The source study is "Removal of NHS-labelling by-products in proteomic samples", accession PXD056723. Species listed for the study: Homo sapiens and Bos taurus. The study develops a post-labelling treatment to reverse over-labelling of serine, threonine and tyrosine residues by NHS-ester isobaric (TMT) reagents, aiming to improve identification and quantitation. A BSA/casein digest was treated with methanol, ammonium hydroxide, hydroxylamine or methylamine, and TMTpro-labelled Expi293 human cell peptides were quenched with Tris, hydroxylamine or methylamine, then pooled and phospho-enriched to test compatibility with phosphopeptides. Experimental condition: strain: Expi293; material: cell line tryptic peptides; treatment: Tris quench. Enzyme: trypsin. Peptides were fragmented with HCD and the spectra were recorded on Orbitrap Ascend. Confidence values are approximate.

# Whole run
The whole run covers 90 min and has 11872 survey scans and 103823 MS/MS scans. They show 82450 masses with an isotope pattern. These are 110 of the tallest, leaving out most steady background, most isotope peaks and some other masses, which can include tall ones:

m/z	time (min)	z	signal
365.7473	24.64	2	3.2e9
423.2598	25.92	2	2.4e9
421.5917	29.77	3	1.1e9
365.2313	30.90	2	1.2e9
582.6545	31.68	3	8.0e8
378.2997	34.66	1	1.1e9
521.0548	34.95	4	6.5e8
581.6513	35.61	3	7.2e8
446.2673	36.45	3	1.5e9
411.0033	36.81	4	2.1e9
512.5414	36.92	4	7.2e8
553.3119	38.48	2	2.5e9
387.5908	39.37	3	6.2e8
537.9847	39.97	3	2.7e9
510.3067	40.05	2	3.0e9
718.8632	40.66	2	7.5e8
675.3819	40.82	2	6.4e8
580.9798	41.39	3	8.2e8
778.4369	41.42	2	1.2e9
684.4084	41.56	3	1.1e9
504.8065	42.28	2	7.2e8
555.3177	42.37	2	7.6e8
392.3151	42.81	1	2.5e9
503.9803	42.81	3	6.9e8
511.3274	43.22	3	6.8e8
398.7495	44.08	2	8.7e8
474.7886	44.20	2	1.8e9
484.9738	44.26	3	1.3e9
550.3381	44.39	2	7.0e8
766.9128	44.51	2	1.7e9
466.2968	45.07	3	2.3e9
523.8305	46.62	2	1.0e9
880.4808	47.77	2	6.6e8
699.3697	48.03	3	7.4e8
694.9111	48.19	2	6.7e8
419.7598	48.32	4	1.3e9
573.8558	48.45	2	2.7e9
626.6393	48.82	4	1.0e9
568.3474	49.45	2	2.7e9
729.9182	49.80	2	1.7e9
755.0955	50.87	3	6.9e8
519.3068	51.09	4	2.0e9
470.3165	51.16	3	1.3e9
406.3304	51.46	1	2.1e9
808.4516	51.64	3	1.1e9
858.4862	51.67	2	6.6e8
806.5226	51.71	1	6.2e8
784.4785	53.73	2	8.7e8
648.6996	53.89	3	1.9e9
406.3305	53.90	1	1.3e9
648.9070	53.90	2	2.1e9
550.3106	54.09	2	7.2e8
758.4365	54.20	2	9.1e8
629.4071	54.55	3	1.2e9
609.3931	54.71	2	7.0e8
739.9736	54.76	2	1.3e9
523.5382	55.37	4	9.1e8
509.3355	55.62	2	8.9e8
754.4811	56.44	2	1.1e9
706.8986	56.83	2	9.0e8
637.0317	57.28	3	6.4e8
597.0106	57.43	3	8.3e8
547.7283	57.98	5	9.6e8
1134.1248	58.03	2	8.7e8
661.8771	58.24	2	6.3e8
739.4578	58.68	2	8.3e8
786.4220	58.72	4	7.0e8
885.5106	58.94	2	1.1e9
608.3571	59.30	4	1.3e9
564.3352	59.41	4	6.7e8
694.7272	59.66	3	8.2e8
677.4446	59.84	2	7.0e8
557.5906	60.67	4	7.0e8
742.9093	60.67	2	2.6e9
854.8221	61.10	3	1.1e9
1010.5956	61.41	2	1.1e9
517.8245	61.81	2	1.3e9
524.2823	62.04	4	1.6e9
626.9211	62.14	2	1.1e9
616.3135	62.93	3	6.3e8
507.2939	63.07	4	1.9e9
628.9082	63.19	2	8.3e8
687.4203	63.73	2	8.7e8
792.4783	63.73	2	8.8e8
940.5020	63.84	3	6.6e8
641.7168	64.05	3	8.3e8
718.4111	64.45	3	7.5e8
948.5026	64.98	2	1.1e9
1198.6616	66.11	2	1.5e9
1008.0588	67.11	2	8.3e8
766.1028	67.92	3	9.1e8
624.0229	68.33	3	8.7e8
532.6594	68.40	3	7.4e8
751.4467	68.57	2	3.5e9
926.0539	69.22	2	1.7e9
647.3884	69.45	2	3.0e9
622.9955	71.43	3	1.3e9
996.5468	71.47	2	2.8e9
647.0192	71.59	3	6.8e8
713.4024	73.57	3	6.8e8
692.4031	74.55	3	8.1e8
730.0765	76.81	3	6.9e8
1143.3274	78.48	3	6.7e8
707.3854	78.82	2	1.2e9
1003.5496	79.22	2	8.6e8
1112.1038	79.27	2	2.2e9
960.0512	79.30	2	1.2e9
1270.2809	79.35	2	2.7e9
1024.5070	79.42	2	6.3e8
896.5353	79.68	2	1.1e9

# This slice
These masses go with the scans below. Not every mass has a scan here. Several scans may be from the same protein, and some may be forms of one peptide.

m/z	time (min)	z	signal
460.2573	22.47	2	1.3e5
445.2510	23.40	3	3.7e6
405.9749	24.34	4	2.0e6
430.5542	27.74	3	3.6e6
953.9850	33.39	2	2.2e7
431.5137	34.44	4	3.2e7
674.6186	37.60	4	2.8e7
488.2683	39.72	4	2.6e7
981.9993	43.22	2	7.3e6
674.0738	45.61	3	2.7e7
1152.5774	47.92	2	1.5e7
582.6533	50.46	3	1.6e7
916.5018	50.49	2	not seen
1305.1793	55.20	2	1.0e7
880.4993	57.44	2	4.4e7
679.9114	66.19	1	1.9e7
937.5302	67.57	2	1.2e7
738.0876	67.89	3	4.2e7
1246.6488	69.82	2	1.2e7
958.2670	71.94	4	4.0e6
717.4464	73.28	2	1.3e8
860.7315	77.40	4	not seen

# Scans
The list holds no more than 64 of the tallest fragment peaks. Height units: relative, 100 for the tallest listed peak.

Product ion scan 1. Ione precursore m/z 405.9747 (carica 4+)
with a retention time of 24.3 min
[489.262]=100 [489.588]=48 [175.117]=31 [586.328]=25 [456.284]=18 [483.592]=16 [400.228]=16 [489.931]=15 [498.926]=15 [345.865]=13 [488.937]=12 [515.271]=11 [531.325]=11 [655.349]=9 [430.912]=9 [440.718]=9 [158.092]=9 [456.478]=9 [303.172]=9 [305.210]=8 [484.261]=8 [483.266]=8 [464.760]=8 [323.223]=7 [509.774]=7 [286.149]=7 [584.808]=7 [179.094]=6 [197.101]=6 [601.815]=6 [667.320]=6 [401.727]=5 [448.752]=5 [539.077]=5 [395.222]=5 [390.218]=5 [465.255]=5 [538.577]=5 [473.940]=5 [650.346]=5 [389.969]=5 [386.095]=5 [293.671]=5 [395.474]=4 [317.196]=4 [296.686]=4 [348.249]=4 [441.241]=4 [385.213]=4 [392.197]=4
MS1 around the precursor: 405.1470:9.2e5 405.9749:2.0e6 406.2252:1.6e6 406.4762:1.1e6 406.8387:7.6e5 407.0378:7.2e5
Best match: [+304.2071]-MRTEGRPSVQR - 99%
Annotation: 175.117 [y(1)], 303.172 [y(2)], 586.328 [y(5)], 293.671 [y(5)^2+], 400.228 [y(7)^2+], 464.760 [y(8)^2+], 515.271 [y(9)^2+], 296.686 [b(2)^2+], 345.865 [b(6)^3+], 158.092 [y(1)-NH3], 286.149 [y(2)-NH3], 385.213 [y(3)-NH3], 584.808 [y(10)-NH3^2+], 509.774 [b(6)-NH3^2+], 601.815 [b(8)-NH3^2+], 401.727 [p-NH3^4+], 305.210 [tag ion]

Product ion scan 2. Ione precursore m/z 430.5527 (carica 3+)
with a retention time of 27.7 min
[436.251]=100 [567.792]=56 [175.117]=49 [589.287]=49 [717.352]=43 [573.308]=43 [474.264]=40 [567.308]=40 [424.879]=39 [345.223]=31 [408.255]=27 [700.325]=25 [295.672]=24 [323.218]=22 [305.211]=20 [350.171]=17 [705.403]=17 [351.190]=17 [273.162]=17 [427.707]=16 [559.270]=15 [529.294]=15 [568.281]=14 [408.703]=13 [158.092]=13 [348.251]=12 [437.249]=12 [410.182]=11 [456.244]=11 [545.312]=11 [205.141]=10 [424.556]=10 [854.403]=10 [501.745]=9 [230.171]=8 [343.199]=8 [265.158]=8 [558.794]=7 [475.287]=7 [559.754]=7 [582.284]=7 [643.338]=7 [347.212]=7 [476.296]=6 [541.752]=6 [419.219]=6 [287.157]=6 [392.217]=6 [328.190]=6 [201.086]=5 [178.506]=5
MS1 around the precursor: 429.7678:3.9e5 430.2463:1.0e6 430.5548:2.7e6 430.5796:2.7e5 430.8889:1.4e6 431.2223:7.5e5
Best match: [+304.2071]-MHQDEGLR - 99%
Annotation: 175.117 [y(1)], 345.223 [y(3)], 474.264 [y(4)], 589.287 [y(5)], 717.352 [y(6)], 854.403 [y(7)], 427.707 [y(7)^2+], 436.251 [b(1)], 573.308 [b(2)], 287.157 [b(2)^2+], 351.190 [b(3)^2+], 408.703 [b(4)^2+], 158.092 [y(1)-NH3], 328.190 [y(3)-NH3], 700.325 [y(6)-NH3], 350.171 [y(6)-H2O^2+], 408.255 [a(1)], 545.312 [a(2)], 424.556 [p-H2O^3+], 424.879 [p-NH3^3+], 305.211 [tag ion]

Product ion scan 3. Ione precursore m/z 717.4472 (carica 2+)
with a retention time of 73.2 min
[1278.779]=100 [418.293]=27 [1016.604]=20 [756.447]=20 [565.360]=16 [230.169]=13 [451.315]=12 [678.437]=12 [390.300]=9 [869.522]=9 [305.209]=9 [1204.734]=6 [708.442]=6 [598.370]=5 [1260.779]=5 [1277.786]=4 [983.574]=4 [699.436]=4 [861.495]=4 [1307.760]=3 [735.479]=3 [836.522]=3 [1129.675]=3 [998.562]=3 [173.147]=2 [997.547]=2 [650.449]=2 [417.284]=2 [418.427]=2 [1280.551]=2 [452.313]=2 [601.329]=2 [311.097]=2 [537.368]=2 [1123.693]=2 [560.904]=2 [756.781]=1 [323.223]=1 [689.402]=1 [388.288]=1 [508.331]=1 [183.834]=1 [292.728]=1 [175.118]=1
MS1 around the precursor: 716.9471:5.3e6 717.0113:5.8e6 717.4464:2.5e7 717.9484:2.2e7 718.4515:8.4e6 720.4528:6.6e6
Best match: [+304.2071]-IFIGTFK[+304.2071] - 99%
Annotation: 451.315 [y(1)], 699.436 [y(3)], 756.447 [y(4)], 869.522 [y(5)], 1016.604 [y(6)], 418.293 [b(1)], 565.360 [b(2)], 678.437 [b(3)], 735.479 [b(4)], 836.522 [b(5)], 983.574 [b(6)], 390.300 [a(1)], 537.368 [a(2)], 650.449 [a(3)], 708.442 [p-H2O^2+], 305.209 [tag ion]

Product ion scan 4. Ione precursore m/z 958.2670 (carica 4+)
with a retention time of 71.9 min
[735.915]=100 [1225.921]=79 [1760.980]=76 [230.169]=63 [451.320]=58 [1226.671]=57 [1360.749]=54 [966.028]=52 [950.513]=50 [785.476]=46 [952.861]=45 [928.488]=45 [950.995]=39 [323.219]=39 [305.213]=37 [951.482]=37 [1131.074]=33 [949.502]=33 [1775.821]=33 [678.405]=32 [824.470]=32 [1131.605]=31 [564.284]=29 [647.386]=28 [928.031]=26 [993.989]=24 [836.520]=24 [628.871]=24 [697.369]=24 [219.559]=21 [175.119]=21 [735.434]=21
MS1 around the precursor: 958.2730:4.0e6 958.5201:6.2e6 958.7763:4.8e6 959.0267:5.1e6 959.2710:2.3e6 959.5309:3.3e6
Best match: [+304.2071]-SGDIFK[+304.2071]VDVGGSEPASLSYLSFEGATK[+304.2071]R - 90%
Annotation: 175.119 [y(1)], 836.520 [y(5)], 966.028 [y(15)^2+], 1131.074 [y(19)^2+], 564.284 [b(3)], 628.871 [b(6)^2+], 678.405 [b(7)^2+], 735.915 [b(8)^2+], 950.513 [b(13)^2+], 305.213 [tag ion]

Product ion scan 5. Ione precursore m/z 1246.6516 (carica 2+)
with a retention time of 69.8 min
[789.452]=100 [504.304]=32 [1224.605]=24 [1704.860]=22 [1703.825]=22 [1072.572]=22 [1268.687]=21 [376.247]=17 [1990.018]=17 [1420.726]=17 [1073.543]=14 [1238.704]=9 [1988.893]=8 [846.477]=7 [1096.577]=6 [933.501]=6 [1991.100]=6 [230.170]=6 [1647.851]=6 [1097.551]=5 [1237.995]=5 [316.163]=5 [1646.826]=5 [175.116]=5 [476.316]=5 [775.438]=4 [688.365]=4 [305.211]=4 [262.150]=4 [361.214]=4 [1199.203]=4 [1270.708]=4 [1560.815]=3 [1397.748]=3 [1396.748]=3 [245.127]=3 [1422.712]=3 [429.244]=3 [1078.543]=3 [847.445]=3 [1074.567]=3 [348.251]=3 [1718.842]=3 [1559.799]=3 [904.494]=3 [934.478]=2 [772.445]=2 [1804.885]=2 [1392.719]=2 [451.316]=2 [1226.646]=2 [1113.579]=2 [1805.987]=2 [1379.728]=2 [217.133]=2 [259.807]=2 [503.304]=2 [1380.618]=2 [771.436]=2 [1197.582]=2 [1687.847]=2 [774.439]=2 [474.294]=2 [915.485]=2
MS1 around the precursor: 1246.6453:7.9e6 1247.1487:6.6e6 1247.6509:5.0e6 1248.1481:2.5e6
Best match: [+304.2071]-AQPSSASYQPVPADPFAIVSR - 99%
Annotation: 175.116 [y(1)], 262.150 [y(2)], 361.214 [y(3)], 474.294 [y(4)], 789.452 [y(7)], 904.494 [y(8)], 1072.572 [y(10)], 1268.687 [y(12)], 1396.748 [y(13)], 1559.799 [y(14)], 1646.826 [y(15)], 1804.885 [y(17)], 376.247 [b(1)], 504.304 [b(2)], 775.438 [b(5)], 846.477 [b(6)], 933.501 [b(7)], 1096.577 [b(8)], 1224.605 [b(9)], 1420.726 [b(11)], 1703.825 [b(14)], 245.127 [y(2)-NH3], 771.436 [y(7)-H2O], 772.445 [y(7)-NH3], 1379.728 [y(13)-NH3], 915.485 [b(7)-H2O], 1078.543 [b(8)-H2O], 348.251 [a(1)], 476.316 [a(2)], 316.163 [int(PFA)], 429.244 [int(PFAI)], 305.211 [tag ion], 1397.748 [y(13) iso1], 1560.815 [y(14) iso1]

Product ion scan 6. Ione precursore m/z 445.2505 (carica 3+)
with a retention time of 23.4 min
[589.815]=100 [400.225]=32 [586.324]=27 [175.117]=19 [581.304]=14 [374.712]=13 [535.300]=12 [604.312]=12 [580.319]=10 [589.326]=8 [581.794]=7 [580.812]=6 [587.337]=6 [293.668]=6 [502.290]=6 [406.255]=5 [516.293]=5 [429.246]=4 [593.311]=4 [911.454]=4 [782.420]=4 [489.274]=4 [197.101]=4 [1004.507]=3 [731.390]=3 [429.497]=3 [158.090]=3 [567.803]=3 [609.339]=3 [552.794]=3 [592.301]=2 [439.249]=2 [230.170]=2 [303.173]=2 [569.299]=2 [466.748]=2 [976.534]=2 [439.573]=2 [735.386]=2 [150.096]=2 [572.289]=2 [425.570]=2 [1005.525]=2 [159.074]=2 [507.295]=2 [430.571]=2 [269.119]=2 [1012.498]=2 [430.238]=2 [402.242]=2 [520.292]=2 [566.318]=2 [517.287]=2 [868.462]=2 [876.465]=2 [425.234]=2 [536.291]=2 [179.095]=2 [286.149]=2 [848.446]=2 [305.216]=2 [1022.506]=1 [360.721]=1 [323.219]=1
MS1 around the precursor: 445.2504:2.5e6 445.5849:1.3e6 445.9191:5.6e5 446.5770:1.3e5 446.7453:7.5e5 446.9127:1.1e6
Against scan 1, this peptide measures about 287.14 Da lighter. Recurring here: that scan's y(1), y(2), y(5), y(5)^2+ and y(7)^2+.
Best match: [+304.2071]-TEGRPSVQR - 99%
Annotation: 175.117 [y(1)], 303.173 [y(2)], 402.242 [y(3)], 489.274 [y(4)], 586.324 [y(5)], 293.668 [y(5)^2+], 400.225 [y(7)^2+], 406.255 [b(1)], 535.300 [b(2)], 374.712 [b(4)^2+], 466.748 [b(6)^2+], 516.293 [b(7)^2+], 580.319 [b(8)^2+], 158.090 [y(1)-NH3], 286.149 [y(2)-NH3], 569.299 [y(5)-NH3], 782.420 [y(7)-NH3], 911.454 [y(8)-NH3], 517.287 [b(2)-H2O], 731.390 [b(4)-NH3], 439.249 [p-H2O^3+], 439.573 [p-NH3^3+]

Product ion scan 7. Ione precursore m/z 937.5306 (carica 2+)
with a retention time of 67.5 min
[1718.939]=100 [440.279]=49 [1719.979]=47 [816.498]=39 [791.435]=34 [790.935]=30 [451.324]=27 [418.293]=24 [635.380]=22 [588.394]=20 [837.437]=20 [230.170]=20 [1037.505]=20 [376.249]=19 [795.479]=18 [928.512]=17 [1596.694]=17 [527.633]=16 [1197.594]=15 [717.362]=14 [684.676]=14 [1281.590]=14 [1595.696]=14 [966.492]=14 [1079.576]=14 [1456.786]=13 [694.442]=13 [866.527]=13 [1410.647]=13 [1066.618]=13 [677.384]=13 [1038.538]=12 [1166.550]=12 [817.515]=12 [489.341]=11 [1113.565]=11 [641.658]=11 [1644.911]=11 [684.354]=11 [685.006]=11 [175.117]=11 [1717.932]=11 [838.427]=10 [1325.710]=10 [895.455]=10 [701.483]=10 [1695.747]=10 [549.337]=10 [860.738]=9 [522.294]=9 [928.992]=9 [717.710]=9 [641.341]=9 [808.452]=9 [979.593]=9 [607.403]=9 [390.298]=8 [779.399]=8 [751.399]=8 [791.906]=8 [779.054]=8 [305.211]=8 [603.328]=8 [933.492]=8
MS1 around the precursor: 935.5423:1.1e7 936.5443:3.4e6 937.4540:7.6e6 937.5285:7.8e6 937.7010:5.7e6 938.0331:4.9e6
Best match: [+304.2071]-LMQMSLATSGVK[+304.2071] - 99%
Annotation: 451.324 [y(1)], 607.403 [y(3)], 694.442 [y(4)], 795.479 [y(5)], 866.527 [y(6)], 979.593 [y(7)], 1066.618 [y(8)], 1325.710 [y(10)], 1456.786 [y(11)], 418.293 [b(1)], 549.337 [b(2)], 677.384 [b(3)], 808.452 [b(4)], 895.455 [b(5)], 1079.576 [b(7)], 390.298 [a(1)], 928.512 [p-H2O^2+], 305.211 [tag ion]

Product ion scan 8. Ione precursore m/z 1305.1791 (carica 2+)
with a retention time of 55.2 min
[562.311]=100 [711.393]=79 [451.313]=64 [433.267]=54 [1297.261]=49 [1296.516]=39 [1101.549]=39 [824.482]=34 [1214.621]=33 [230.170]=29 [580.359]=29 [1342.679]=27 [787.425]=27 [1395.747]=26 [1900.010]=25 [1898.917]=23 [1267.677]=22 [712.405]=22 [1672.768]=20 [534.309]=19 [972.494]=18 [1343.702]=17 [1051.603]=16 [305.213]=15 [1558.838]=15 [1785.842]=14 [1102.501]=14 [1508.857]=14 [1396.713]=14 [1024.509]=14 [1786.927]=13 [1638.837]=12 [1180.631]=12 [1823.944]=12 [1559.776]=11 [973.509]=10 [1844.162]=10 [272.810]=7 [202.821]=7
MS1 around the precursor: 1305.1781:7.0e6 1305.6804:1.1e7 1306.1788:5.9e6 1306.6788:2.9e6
Best match: [+304.2071]-QEPQGQEIQSENLIMEK[+304.2071] - 50%; else [+304.2071]-QEPQGQEIQSENIIMEK[+304.2071] - 50%
These differ only by I and L, which have the same mass.
Annotation (best match): 451.313 [y(1)], 580.359 [y(2)], 711.393 [y(3)], 824.482 [y(4)], 1051.603 [y(6)], 1180.631 [y(7)], 1267.677 [y(8)], 1395.747 [y(9)], 1508.857 [y(10)], 1024.509 [y(15)^2+], 433.267 [b(1)], 562.311 [b(2)], 787.425 [b(4)], 972.494 [b(6)], 1101.549 [b(7)], 1214.621 [b(8)], 1342.679 [b(9)], 1672.768 [b(12)], 1785.842 [b(13)], 534.309 [a(2)], 305.213 [tag ion]

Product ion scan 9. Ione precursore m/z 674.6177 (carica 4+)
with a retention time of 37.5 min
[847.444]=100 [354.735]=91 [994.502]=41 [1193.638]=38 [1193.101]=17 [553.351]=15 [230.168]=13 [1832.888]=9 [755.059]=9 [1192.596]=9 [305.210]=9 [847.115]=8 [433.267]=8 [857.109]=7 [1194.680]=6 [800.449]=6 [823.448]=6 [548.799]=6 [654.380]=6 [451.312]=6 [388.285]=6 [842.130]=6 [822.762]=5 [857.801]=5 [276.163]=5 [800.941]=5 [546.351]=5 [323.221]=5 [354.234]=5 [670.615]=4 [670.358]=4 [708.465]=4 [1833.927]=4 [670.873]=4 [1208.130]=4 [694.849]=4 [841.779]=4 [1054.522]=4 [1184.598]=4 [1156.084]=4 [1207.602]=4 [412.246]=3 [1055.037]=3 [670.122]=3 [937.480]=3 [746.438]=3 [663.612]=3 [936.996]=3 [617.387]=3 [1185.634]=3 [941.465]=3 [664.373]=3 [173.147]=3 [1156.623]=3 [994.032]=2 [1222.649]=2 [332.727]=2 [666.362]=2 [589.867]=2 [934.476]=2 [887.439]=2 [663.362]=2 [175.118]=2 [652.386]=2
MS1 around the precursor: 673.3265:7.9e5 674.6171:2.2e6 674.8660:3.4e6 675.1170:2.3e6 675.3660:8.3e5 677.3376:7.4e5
Best match: [+304.2071]-QLAEK[+304.2071]EYEGSEDTRK[+304.2071] - 99%
Annotation: 451.312 [y(1)], 708.465 [y(3)], 354.735 [y(3)^2+], 412.246 [y(4)^2+], 548.799 [y(7)^2+], 694.849 [y(9)^2+], 755.059 [y(14)^3+], 433.267 [b(1)], 546.351 [b(2)], 617.387 [b(3)], 746.438 [b(4)], 589.867 [b(5)^2+], 654.380 [b(6)^2+], 800.449 [b(8)^2+], 936.996 [b(11)^2+], 994.502 [b(12)^2+], 1207.602 [y(8)-H2O], 670.122 [p-H2O^4+], 670.358 [p-NH3^4+], 305.210 [tag ion], 670.615 [p-NH3^4+ iso1]

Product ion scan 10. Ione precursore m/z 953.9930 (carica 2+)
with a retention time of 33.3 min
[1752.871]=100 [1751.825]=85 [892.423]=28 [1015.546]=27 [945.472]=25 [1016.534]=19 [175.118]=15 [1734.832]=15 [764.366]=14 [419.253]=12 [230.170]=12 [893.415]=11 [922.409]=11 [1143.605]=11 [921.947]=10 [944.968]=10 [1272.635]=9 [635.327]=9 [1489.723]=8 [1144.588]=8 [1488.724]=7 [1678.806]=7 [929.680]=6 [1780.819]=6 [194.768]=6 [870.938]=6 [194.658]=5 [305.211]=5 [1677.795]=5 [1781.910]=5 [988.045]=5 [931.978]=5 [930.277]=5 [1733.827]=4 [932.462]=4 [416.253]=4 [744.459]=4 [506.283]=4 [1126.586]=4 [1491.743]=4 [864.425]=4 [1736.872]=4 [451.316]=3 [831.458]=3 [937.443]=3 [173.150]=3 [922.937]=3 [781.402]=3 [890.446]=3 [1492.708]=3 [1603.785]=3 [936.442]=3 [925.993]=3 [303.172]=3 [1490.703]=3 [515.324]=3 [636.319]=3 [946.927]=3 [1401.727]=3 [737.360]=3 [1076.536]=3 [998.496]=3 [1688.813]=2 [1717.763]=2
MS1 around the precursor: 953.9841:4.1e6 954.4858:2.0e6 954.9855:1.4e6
Best match: [+304.2071]-NSEEQPSGGTTVLQR - 90%
Annotation: 175.118 [y(1)], 303.172 [y(2)], 416.253 [y(3)], 515.324 [y(4)], 831.458 [y(8)], 1015.546 [y(10)], 1143.605 [y(11)], 1272.635 [y(12)], 1488.724 [y(14)], 419.253 [b(1)], 506.283 [b(2)], 635.327 [b(3)], 764.366 [b(4)], 892.423 [b(5)], 1491.743 [b(12)], 998.496 [y(10)-NH3], 1126.586 [y(11)-NH3], 864.425 [a(5)], 944.968 [p-H2O^2+], 945.472 [p-NH3^2+], 305.211 [tag ion], 1489.723 [y(14) iso1]

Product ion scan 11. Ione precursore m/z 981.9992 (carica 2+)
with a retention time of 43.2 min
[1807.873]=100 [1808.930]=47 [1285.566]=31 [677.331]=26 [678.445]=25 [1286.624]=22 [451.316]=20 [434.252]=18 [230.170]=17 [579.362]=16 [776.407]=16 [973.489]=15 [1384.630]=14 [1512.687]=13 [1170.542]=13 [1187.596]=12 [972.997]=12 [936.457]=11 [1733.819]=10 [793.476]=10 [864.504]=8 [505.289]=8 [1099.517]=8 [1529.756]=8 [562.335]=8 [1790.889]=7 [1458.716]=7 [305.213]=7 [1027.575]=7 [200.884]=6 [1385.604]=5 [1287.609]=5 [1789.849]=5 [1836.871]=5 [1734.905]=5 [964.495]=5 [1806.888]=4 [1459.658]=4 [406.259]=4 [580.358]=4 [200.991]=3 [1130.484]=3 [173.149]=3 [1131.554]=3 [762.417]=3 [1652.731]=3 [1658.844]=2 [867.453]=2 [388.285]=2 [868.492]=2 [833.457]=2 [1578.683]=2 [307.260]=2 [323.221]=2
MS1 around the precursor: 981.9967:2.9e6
Best match: [+304.2071]-EAGDVC[+57.0215]YADVQK[+304.2071] - 99%
Annotation: 451.316 [y(1)], 678.445 [y(3)], 793.476 [y(4)], 864.504 [y(5)], 1027.575 [y(6)], 1187.596 [y(7)], 1458.716 [y(10)], 1529.756 [y(11)], 434.252 [b(1)], 505.289 [b(2)], 677.331 [b(4)], 776.407 [b(5)], 936.457 [b(6)], 1099.517 [b(7)], 1170.542 [b(8)], 1285.566 [b(9)], 1384.630 [b(10)], 1512.687 [b(11)], 406.259 [a(1)], 972.997 [p-H2O^2+], 973.489 [p-NH3^2+], 305.213 [tag ion]

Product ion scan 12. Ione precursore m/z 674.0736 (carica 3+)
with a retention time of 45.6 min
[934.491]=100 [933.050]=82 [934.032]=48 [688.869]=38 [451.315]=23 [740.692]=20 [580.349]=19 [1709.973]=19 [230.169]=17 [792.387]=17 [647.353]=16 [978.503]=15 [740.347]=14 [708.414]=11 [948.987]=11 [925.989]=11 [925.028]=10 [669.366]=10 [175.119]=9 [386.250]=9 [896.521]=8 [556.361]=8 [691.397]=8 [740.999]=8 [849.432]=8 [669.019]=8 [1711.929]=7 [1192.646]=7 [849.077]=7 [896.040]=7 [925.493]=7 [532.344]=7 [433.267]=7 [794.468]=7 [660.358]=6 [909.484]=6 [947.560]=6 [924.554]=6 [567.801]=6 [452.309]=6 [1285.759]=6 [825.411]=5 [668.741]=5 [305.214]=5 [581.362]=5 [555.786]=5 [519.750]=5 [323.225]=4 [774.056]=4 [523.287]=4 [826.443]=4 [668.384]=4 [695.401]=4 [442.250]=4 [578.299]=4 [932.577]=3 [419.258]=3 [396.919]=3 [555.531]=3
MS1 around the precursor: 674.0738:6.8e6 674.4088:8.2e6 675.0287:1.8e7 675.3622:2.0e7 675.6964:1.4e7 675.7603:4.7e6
Best match: [+304.2071]-QVYVDK[+304.2071]VEK[+304.2071] - 90%
Annotation: 451.315 [y(1)], 580.349 [y(2)], 556.361 [y(4)^2+], 433.267 [b(1)], 532.344 [b(2)], 695.401 [b(3)], 794.468 [b(4)], 909.484 [b(5)], 668.384 [p-NH3^3+], 305.214 [tag ion]

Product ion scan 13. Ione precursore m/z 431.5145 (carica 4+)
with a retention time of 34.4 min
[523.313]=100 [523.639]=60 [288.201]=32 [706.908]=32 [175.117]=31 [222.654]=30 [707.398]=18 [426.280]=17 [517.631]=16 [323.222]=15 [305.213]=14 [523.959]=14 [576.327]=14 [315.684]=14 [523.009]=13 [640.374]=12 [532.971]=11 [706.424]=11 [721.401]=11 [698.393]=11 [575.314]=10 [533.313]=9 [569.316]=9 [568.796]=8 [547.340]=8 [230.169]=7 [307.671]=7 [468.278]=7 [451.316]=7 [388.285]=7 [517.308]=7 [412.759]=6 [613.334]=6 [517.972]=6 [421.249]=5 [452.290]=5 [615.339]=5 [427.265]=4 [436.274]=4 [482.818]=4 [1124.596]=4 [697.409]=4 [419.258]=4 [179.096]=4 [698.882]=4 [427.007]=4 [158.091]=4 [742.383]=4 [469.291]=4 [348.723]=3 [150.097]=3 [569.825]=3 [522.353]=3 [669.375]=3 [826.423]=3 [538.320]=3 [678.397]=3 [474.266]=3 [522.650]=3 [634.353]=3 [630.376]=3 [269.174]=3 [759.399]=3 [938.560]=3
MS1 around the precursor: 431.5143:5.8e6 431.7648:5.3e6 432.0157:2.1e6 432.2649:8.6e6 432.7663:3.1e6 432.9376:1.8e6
Best match: [+304.2071]-NK[+304.2071]LEGEIRR - 99%
Annotation: 175.117 [y(1)], 222.654 [y(3)^2+], 315.684 [y(5)^2+], 759.399 [y(6)], 419.258 [b(1)], 426.280 [b(2)^2+], 482.818 [b(3)^2+], 547.340 [b(4)^2+], 640.374 [b(6)^2+], 158.091 [y(1)-NH3], 613.334 [y(5)-NH3], 742.383 [y(6)-NH3], 427.007 [p-H2O^4+], 427.265 [p-NH3^4+], 305.213 [tag ion]

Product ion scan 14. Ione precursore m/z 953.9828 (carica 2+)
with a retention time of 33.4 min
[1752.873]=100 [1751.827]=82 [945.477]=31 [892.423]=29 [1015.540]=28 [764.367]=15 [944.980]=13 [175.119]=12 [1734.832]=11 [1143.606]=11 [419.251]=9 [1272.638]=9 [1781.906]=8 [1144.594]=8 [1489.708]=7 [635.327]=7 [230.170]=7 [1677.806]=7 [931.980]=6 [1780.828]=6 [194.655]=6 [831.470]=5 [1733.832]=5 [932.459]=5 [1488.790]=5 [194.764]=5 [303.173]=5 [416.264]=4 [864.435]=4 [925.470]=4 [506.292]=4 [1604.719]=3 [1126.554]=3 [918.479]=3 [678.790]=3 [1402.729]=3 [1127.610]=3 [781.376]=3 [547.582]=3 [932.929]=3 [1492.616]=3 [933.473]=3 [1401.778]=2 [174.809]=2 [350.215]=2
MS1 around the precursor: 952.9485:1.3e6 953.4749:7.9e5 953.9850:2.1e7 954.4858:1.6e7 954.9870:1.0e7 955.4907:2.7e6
The same precursor as scan 10 and at about the same time. The peaks in common include scan 10's b(5), y(1), y(2), y(3), y(8), y(10), y(11) and y(12).
Best match: [+304.2071]-NSEEQPSGGTTVLQR - 99%
Annotation: 175.119 [y(1)], 303.173 [y(2)], 416.264 [y(3)], 831.470 [y(8)], 918.479 [y(9)], 1015.540 [y(10)], 1143.606 [y(11)], 1272.638 [y(12)], 419.251 [b(1)], 506.292 [b(2)], 635.327 [b(3)], 764.367 [b(4)], 892.423 [b(5)], 1126.554 [y(11)-NH3], 864.435 [a(5)], 944.980 [p-H2O^2+], 945.477 [p-NH3^2+]

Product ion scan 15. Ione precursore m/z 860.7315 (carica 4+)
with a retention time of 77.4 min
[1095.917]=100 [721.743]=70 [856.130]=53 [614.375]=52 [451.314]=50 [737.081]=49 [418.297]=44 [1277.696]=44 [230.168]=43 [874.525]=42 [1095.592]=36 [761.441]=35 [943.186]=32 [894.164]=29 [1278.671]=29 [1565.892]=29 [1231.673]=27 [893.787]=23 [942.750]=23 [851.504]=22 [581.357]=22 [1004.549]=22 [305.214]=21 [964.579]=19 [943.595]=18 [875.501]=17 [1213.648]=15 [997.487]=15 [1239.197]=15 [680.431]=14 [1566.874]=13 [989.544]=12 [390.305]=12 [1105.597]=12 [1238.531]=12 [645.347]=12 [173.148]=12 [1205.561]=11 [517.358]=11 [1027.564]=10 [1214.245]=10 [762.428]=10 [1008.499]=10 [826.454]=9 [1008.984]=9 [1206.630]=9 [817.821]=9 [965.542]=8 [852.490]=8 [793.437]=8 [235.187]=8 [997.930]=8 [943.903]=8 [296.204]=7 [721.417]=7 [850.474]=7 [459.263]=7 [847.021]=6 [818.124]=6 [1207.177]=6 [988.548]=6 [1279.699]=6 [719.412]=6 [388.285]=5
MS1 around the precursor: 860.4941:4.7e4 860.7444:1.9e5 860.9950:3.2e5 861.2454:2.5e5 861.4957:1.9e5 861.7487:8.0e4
Best match: [+304.2071]-IYVGNLPTDVREK[+304.2071]DLEDLFYK[+304.2071] - 99%
Annotation: 451.314 [y(1)], 614.375 [y(2)], 761.441 [y(3)], 874.525 [y(4)], 989.544 [y(5)], 1231.673 [y(7)], 721.743 [y(12)^3+], 418.297 [b(1)], 581.357 [b(2)], 680.431 [b(3)], 851.504 [b(5)], 964.579 [b(6)], 1277.696 [b(9)], 737.081 [b(14)^3+], 856.130 [b(17)^3+], 1213.648 [y(7)-H2O], 390.305 [a(1)], 305.214 [tag ion]

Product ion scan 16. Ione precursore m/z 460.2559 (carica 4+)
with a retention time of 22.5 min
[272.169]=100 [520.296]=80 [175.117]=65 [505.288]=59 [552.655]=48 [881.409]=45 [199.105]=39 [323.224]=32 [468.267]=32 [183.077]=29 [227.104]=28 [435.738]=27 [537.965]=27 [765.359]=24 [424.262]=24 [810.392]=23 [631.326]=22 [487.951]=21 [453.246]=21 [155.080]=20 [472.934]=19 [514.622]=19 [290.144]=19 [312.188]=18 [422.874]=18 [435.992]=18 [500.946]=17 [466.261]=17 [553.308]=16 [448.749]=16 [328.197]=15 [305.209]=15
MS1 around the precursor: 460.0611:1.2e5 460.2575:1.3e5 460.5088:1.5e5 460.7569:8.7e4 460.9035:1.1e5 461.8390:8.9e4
Best match: none found

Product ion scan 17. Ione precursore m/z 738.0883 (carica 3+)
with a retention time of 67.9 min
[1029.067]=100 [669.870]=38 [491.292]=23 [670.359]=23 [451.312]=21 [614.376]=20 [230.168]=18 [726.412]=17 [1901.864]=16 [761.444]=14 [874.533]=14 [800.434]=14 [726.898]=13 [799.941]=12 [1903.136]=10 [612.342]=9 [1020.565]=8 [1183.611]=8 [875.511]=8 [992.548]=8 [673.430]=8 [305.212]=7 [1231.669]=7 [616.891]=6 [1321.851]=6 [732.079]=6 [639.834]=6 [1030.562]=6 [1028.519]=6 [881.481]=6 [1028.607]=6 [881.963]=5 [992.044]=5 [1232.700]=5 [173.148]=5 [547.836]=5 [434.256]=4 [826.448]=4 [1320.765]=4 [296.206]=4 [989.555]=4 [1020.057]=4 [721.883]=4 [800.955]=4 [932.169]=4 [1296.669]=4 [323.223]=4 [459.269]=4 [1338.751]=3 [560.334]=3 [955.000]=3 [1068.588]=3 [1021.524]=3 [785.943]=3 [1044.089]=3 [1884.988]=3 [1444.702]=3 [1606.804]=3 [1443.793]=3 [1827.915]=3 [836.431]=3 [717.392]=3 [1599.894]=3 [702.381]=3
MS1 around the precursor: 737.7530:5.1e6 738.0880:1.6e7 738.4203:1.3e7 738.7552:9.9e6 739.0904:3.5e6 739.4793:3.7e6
Compared with scan 15, the neutral mass is about 1227.65 Da lighter. The peaks in common include that scan's y(1), y(2), y(3), y(4), y(5) and y(7).
Best match: [+304.2071]-EK[+304.2071]DLEDLFYK[+304.2071] - 99%
Annotation: 451.312 [y(1)], 614.376 [y(2)], 761.444 [y(3)], 874.533 [y(4)], 989.555 [y(5)], 1231.669 [y(7)], 434.256 [b(1)], 491.292 [b(3)^2+], 547.836 [b(4)^2+], 1338.751 [b(6)], 669.870 [b(6)^2+], 726.412 [b(7)^2+], 799.941 [b(8)^2+], 881.481 [b(9)^2+], 717.392 [b(7)-H2O^2+], 732.079 [p-H2O^3+], 305.212 [tag ion]

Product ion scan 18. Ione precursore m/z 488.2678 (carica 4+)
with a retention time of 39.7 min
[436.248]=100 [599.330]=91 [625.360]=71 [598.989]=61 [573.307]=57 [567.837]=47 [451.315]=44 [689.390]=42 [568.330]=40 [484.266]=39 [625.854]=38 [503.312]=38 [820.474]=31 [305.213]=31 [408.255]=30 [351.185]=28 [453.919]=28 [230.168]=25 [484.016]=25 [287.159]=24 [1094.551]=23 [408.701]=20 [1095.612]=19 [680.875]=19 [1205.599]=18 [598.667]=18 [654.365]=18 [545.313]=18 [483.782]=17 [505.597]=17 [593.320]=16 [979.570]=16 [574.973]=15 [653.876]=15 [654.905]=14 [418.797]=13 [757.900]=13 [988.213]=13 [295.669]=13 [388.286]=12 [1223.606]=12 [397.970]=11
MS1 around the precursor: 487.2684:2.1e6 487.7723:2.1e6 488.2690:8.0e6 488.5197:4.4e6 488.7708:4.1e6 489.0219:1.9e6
Compared with scan 2, the neutral mass is about 660.41 Da heavier. The peaks in common include scan 2's b(1), b(2), b(2)^2+, b(3)^2+ and b(4)^2+. Moved by the same mass, divided by the ion's charge: scan 2's y(7)^2+ to 757.900 (y(10)^2+ here).
Best match: [+304.2071]-MHQDEGLRDLK[+304.2071] - 99%
Annotation: 451.315 [y(1)], 503.312 [y(6)^2+], 567.837 [y(7)^2+], 625.360 [y(8)^2+], 689.390 [y(9)^2+], 757.900 [y(10)^2+], 436.248 [b(1)], 573.307 [b(2)], 287.159 [b(2)^2+], 351.185 [b(3)^2+], 408.701 [b(4)^2+], 680.875 [y(9)-NH3^2+], 408.255 [a(1)], 545.313 [a(2)], 484.016 [p-NH3^4+], 305.213 [tag ion], 484.266 [p-NH3^4+ iso1]

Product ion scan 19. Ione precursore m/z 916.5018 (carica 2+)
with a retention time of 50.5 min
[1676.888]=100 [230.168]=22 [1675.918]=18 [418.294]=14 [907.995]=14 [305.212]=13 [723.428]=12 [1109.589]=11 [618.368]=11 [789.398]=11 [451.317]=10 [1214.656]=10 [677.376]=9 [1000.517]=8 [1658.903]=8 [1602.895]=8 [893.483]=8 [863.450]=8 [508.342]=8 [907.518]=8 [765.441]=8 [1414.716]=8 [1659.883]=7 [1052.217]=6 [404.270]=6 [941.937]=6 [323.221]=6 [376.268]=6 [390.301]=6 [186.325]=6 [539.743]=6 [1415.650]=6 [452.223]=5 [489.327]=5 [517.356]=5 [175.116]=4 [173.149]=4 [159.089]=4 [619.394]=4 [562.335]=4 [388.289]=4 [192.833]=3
Best match: [+304.2071]-LAEFQTDSQGK[+304.2071] - 99%
Annotation: 451.317 [y(1)], 508.342 [y(2)], 723.428 [y(4)], 1214.656 [y(8)], 1414.716 [y(10)], 418.294 [b(1)], 489.327 [b(2)], 618.368 [b(3)], 765.441 [b(4)], 893.483 [b(5)], 1109.589 [b(7)], 390.301 [a(1)], 907.518 [p-H2O^2+], 907.995 [p-NH3^2+], 305.212 [tag ion]

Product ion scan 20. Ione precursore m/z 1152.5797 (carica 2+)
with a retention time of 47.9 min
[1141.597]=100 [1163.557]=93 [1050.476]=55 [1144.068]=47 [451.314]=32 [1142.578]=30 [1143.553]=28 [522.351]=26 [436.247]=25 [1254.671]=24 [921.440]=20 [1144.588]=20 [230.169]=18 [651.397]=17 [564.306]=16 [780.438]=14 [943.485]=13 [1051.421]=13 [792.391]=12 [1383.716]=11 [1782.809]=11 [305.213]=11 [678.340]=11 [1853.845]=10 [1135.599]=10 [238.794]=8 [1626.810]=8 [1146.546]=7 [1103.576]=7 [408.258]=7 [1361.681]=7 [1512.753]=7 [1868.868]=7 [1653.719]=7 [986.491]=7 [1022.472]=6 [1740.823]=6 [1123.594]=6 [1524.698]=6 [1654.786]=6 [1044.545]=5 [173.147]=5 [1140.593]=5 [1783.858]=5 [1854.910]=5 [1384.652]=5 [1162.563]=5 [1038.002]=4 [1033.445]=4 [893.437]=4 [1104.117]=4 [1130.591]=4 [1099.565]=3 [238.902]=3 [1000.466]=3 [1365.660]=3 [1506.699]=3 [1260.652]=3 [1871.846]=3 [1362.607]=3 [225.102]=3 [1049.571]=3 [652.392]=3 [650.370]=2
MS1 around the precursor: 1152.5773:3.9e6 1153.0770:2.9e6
Best match: [+304.2071]-MQNNEELPTYEEAK[+304.2071] - 99%
Annotation: 451.314 [y(1)], 522.351 [y(2)], 651.397 [y(3)], 780.438 [y(4)], 943.485 [y(5)], 1044.545 [y(6)], 1141.597 [y(7)], 1254.671 [y(8)], 1383.716 [y(9)], 1512.753 [y(10)], 1626.810 [y(11)], 1740.823 [y(12)], 1868.868 [y(13)], 436.247 [b(1)], 564.306 [b(2)], 678.340 [b(3)], 792.391 [b(4)], 921.440 [b(5)], 1050.476 [b(6)], 1163.557 [b(7)], 1361.681 [b(9)], 1524.698 [b(10)], 1782.809 [b(12)], 1853.845 [b(13)], 1123.594 [y(7)-H2O], 1033.445 [b(6)-NH3], 1146.546 [b(7)-NH3], 1506.699 [b(10)-H2O], 408.258 [a(1)], 650.370 [a(3)], 893.437 [a(5)], 1143.553 [p-H2O^2+], 1144.068 [p-NH3^2+], 305.213 [tag ion]

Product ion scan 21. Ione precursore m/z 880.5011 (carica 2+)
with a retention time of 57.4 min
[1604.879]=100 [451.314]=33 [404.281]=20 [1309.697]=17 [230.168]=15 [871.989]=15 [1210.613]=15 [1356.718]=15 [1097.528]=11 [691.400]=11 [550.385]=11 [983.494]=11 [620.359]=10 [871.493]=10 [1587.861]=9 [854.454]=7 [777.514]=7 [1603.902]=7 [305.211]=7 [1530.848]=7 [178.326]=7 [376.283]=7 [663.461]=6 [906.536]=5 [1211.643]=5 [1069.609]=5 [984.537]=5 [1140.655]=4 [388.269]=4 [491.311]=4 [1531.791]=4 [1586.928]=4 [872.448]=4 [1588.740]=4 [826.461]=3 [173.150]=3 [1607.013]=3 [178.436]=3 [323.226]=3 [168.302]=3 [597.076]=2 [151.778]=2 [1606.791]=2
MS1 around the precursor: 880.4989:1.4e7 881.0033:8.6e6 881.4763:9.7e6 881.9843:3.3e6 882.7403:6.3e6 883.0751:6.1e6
Best match: [+304.2071]-VSEAYENLVK[+304.2071] - 99%
Annotation: 451.314 [y(1)], 550.385 [y(2)], 663.461 [y(3)], 777.514 [y(4)], 906.536 [y(5)], 1069.609 [y(6)], 1140.655 [y(7)], 1356.718 [y(9)], 404.281 [b(1)], 491.311 [b(2)], 620.359 [b(3)], 691.400 [b(4)], 854.454 [b(5)], 983.494 [b(6)], 1097.528 [b(7)], 1210.613 [b(8)], 1309.697 [b(9)], 376.283 [a(1)], 826.461 [a(5)], 871.493 [p-H2O^2+], 871.989 [p-NH3^2+], 305.211 [tag ion]

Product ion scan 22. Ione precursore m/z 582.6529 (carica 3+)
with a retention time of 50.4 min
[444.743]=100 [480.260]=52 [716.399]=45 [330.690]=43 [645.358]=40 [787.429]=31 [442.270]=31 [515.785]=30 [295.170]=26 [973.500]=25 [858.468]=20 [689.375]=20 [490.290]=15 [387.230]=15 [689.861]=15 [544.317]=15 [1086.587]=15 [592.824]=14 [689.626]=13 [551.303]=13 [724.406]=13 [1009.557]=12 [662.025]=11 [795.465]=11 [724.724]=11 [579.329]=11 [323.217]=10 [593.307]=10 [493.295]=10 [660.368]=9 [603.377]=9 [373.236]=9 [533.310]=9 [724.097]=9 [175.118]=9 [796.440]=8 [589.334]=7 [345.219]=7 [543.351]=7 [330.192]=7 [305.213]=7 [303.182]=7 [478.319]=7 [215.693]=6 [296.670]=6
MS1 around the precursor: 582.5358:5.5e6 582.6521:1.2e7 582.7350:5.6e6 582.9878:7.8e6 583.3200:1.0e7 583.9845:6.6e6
Best match: [+304.2071]-HFALDAAATVAAQR - 99%
Annotation: 175.118 [y(1)], 303.182 [y(2)], 544.317 [y(5)], 645.358 [y(6)], 716.399 [y(7)], 787.429 [y(8)], 858.468 [y(9)], 973.500 [y(10)], 1086.587 [y(11)], 442.270 [b(1)], 589.334 [b(2)], 295.170 [b(2)^2+], 660.368 [b(3)], 330.690 [b(3)^2+], 387.230 [b(4)^2+], 444.743 [b(5)^2+], 480.260 [b(6)^2+], 515.785 [b(7)^2+], 551.303 [b(8)^2+], 592.824 [b(9)-H2O^2+], 305.213 [tag ion]

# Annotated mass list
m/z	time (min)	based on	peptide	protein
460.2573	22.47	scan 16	no label	-
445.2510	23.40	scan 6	[+304.2071]-TEGRPSVQR	AMOT
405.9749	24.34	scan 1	[+304.2071]-MRTEGRPSVQR	AMOT
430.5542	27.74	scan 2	[+304.2071]-MHQDEGLR	AMOT
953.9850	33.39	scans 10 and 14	[+304.2071]-NSEEQPSGGTTVLQR	AMOT
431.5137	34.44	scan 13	[+304.2071]-NK[+304.2071]LEGEIRR	AMOT (or a close relative)
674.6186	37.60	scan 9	[+304.2071]-QLAEK[+304.2071]EYEGSEDTRK[+304.2071]	AMOT
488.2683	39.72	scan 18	[+304.2071]-MHQDEGLRDLK[+304.2071]	AMOT
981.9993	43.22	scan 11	[+304.2071]-EAGDVC[+57.0215]YADVQK[+304.2071]	SRSF9
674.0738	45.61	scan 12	[+304.2071]-QVYVDK[+304.2071]VEK[+304.2071]	AMOT
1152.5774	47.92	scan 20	[+304.2071]-MQNNEELPTYEEAK[+304.2071]	AMOT
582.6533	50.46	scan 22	[+304.2071]-HFALDAAATVAAQR	AMOT
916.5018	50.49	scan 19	[+304.2071]-LAEFQTDSQGK[+304.2071]	DPP9
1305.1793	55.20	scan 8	[+304.2071]-QEPQGQEIQSENLIMEK[+304.2071] (I or L uncertain)	AMOT
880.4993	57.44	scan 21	[+304.2071]-VSEAYENLVK[+304.2071]	AMOT
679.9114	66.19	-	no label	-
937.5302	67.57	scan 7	[+304.2071]-LMQMSLATSGVK[+304.2071]	AMOT
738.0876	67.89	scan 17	[+304.2071]-EK[+304.2071]DLEDLFYK[+304.2071]	SRSF9
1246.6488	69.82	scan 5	[+304.2071]-AQPSSASYQPVPADPFAIVSR	AMOT
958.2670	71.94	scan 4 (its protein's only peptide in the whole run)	[+304.2071]-SGDIFK[+304.2071]VDVGGSEPASLSYLSFEGATK[+304.2071]R	EXOSC3 (rests on one peptide)
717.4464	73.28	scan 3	[+304.2071]-IFIGTFK[+304.2071]	SNRPB (or a close relative)
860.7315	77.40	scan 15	[+304.2071]-IYVGNLPTDVREK[+304.2071]DLEDLFYK[+304.2071]	SRSF9

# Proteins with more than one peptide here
- Scans 1, 2, 5, 6, 7, 8, 9, 10, 12, 13, 14, 18, 20, 21 and 22: 14 peptides of Angiomotin (AMOT, Q4VCS5). These scans cover residues 3-17, 78-94, 100-113, 141-151, 157-167, 178-189, 413-433, 472-481, 495-503, 521-535, 597-605 and 693-706 of its 1084 residues. 1 of the peptides could also come from a close relative.
- Scans 11, 15 and 17: 3 peptides of Serine/arginine-rich splicing factor 9 (SRSF9, Q13242). These scans cover residues 16-36 and 133-144 of its 221 residues.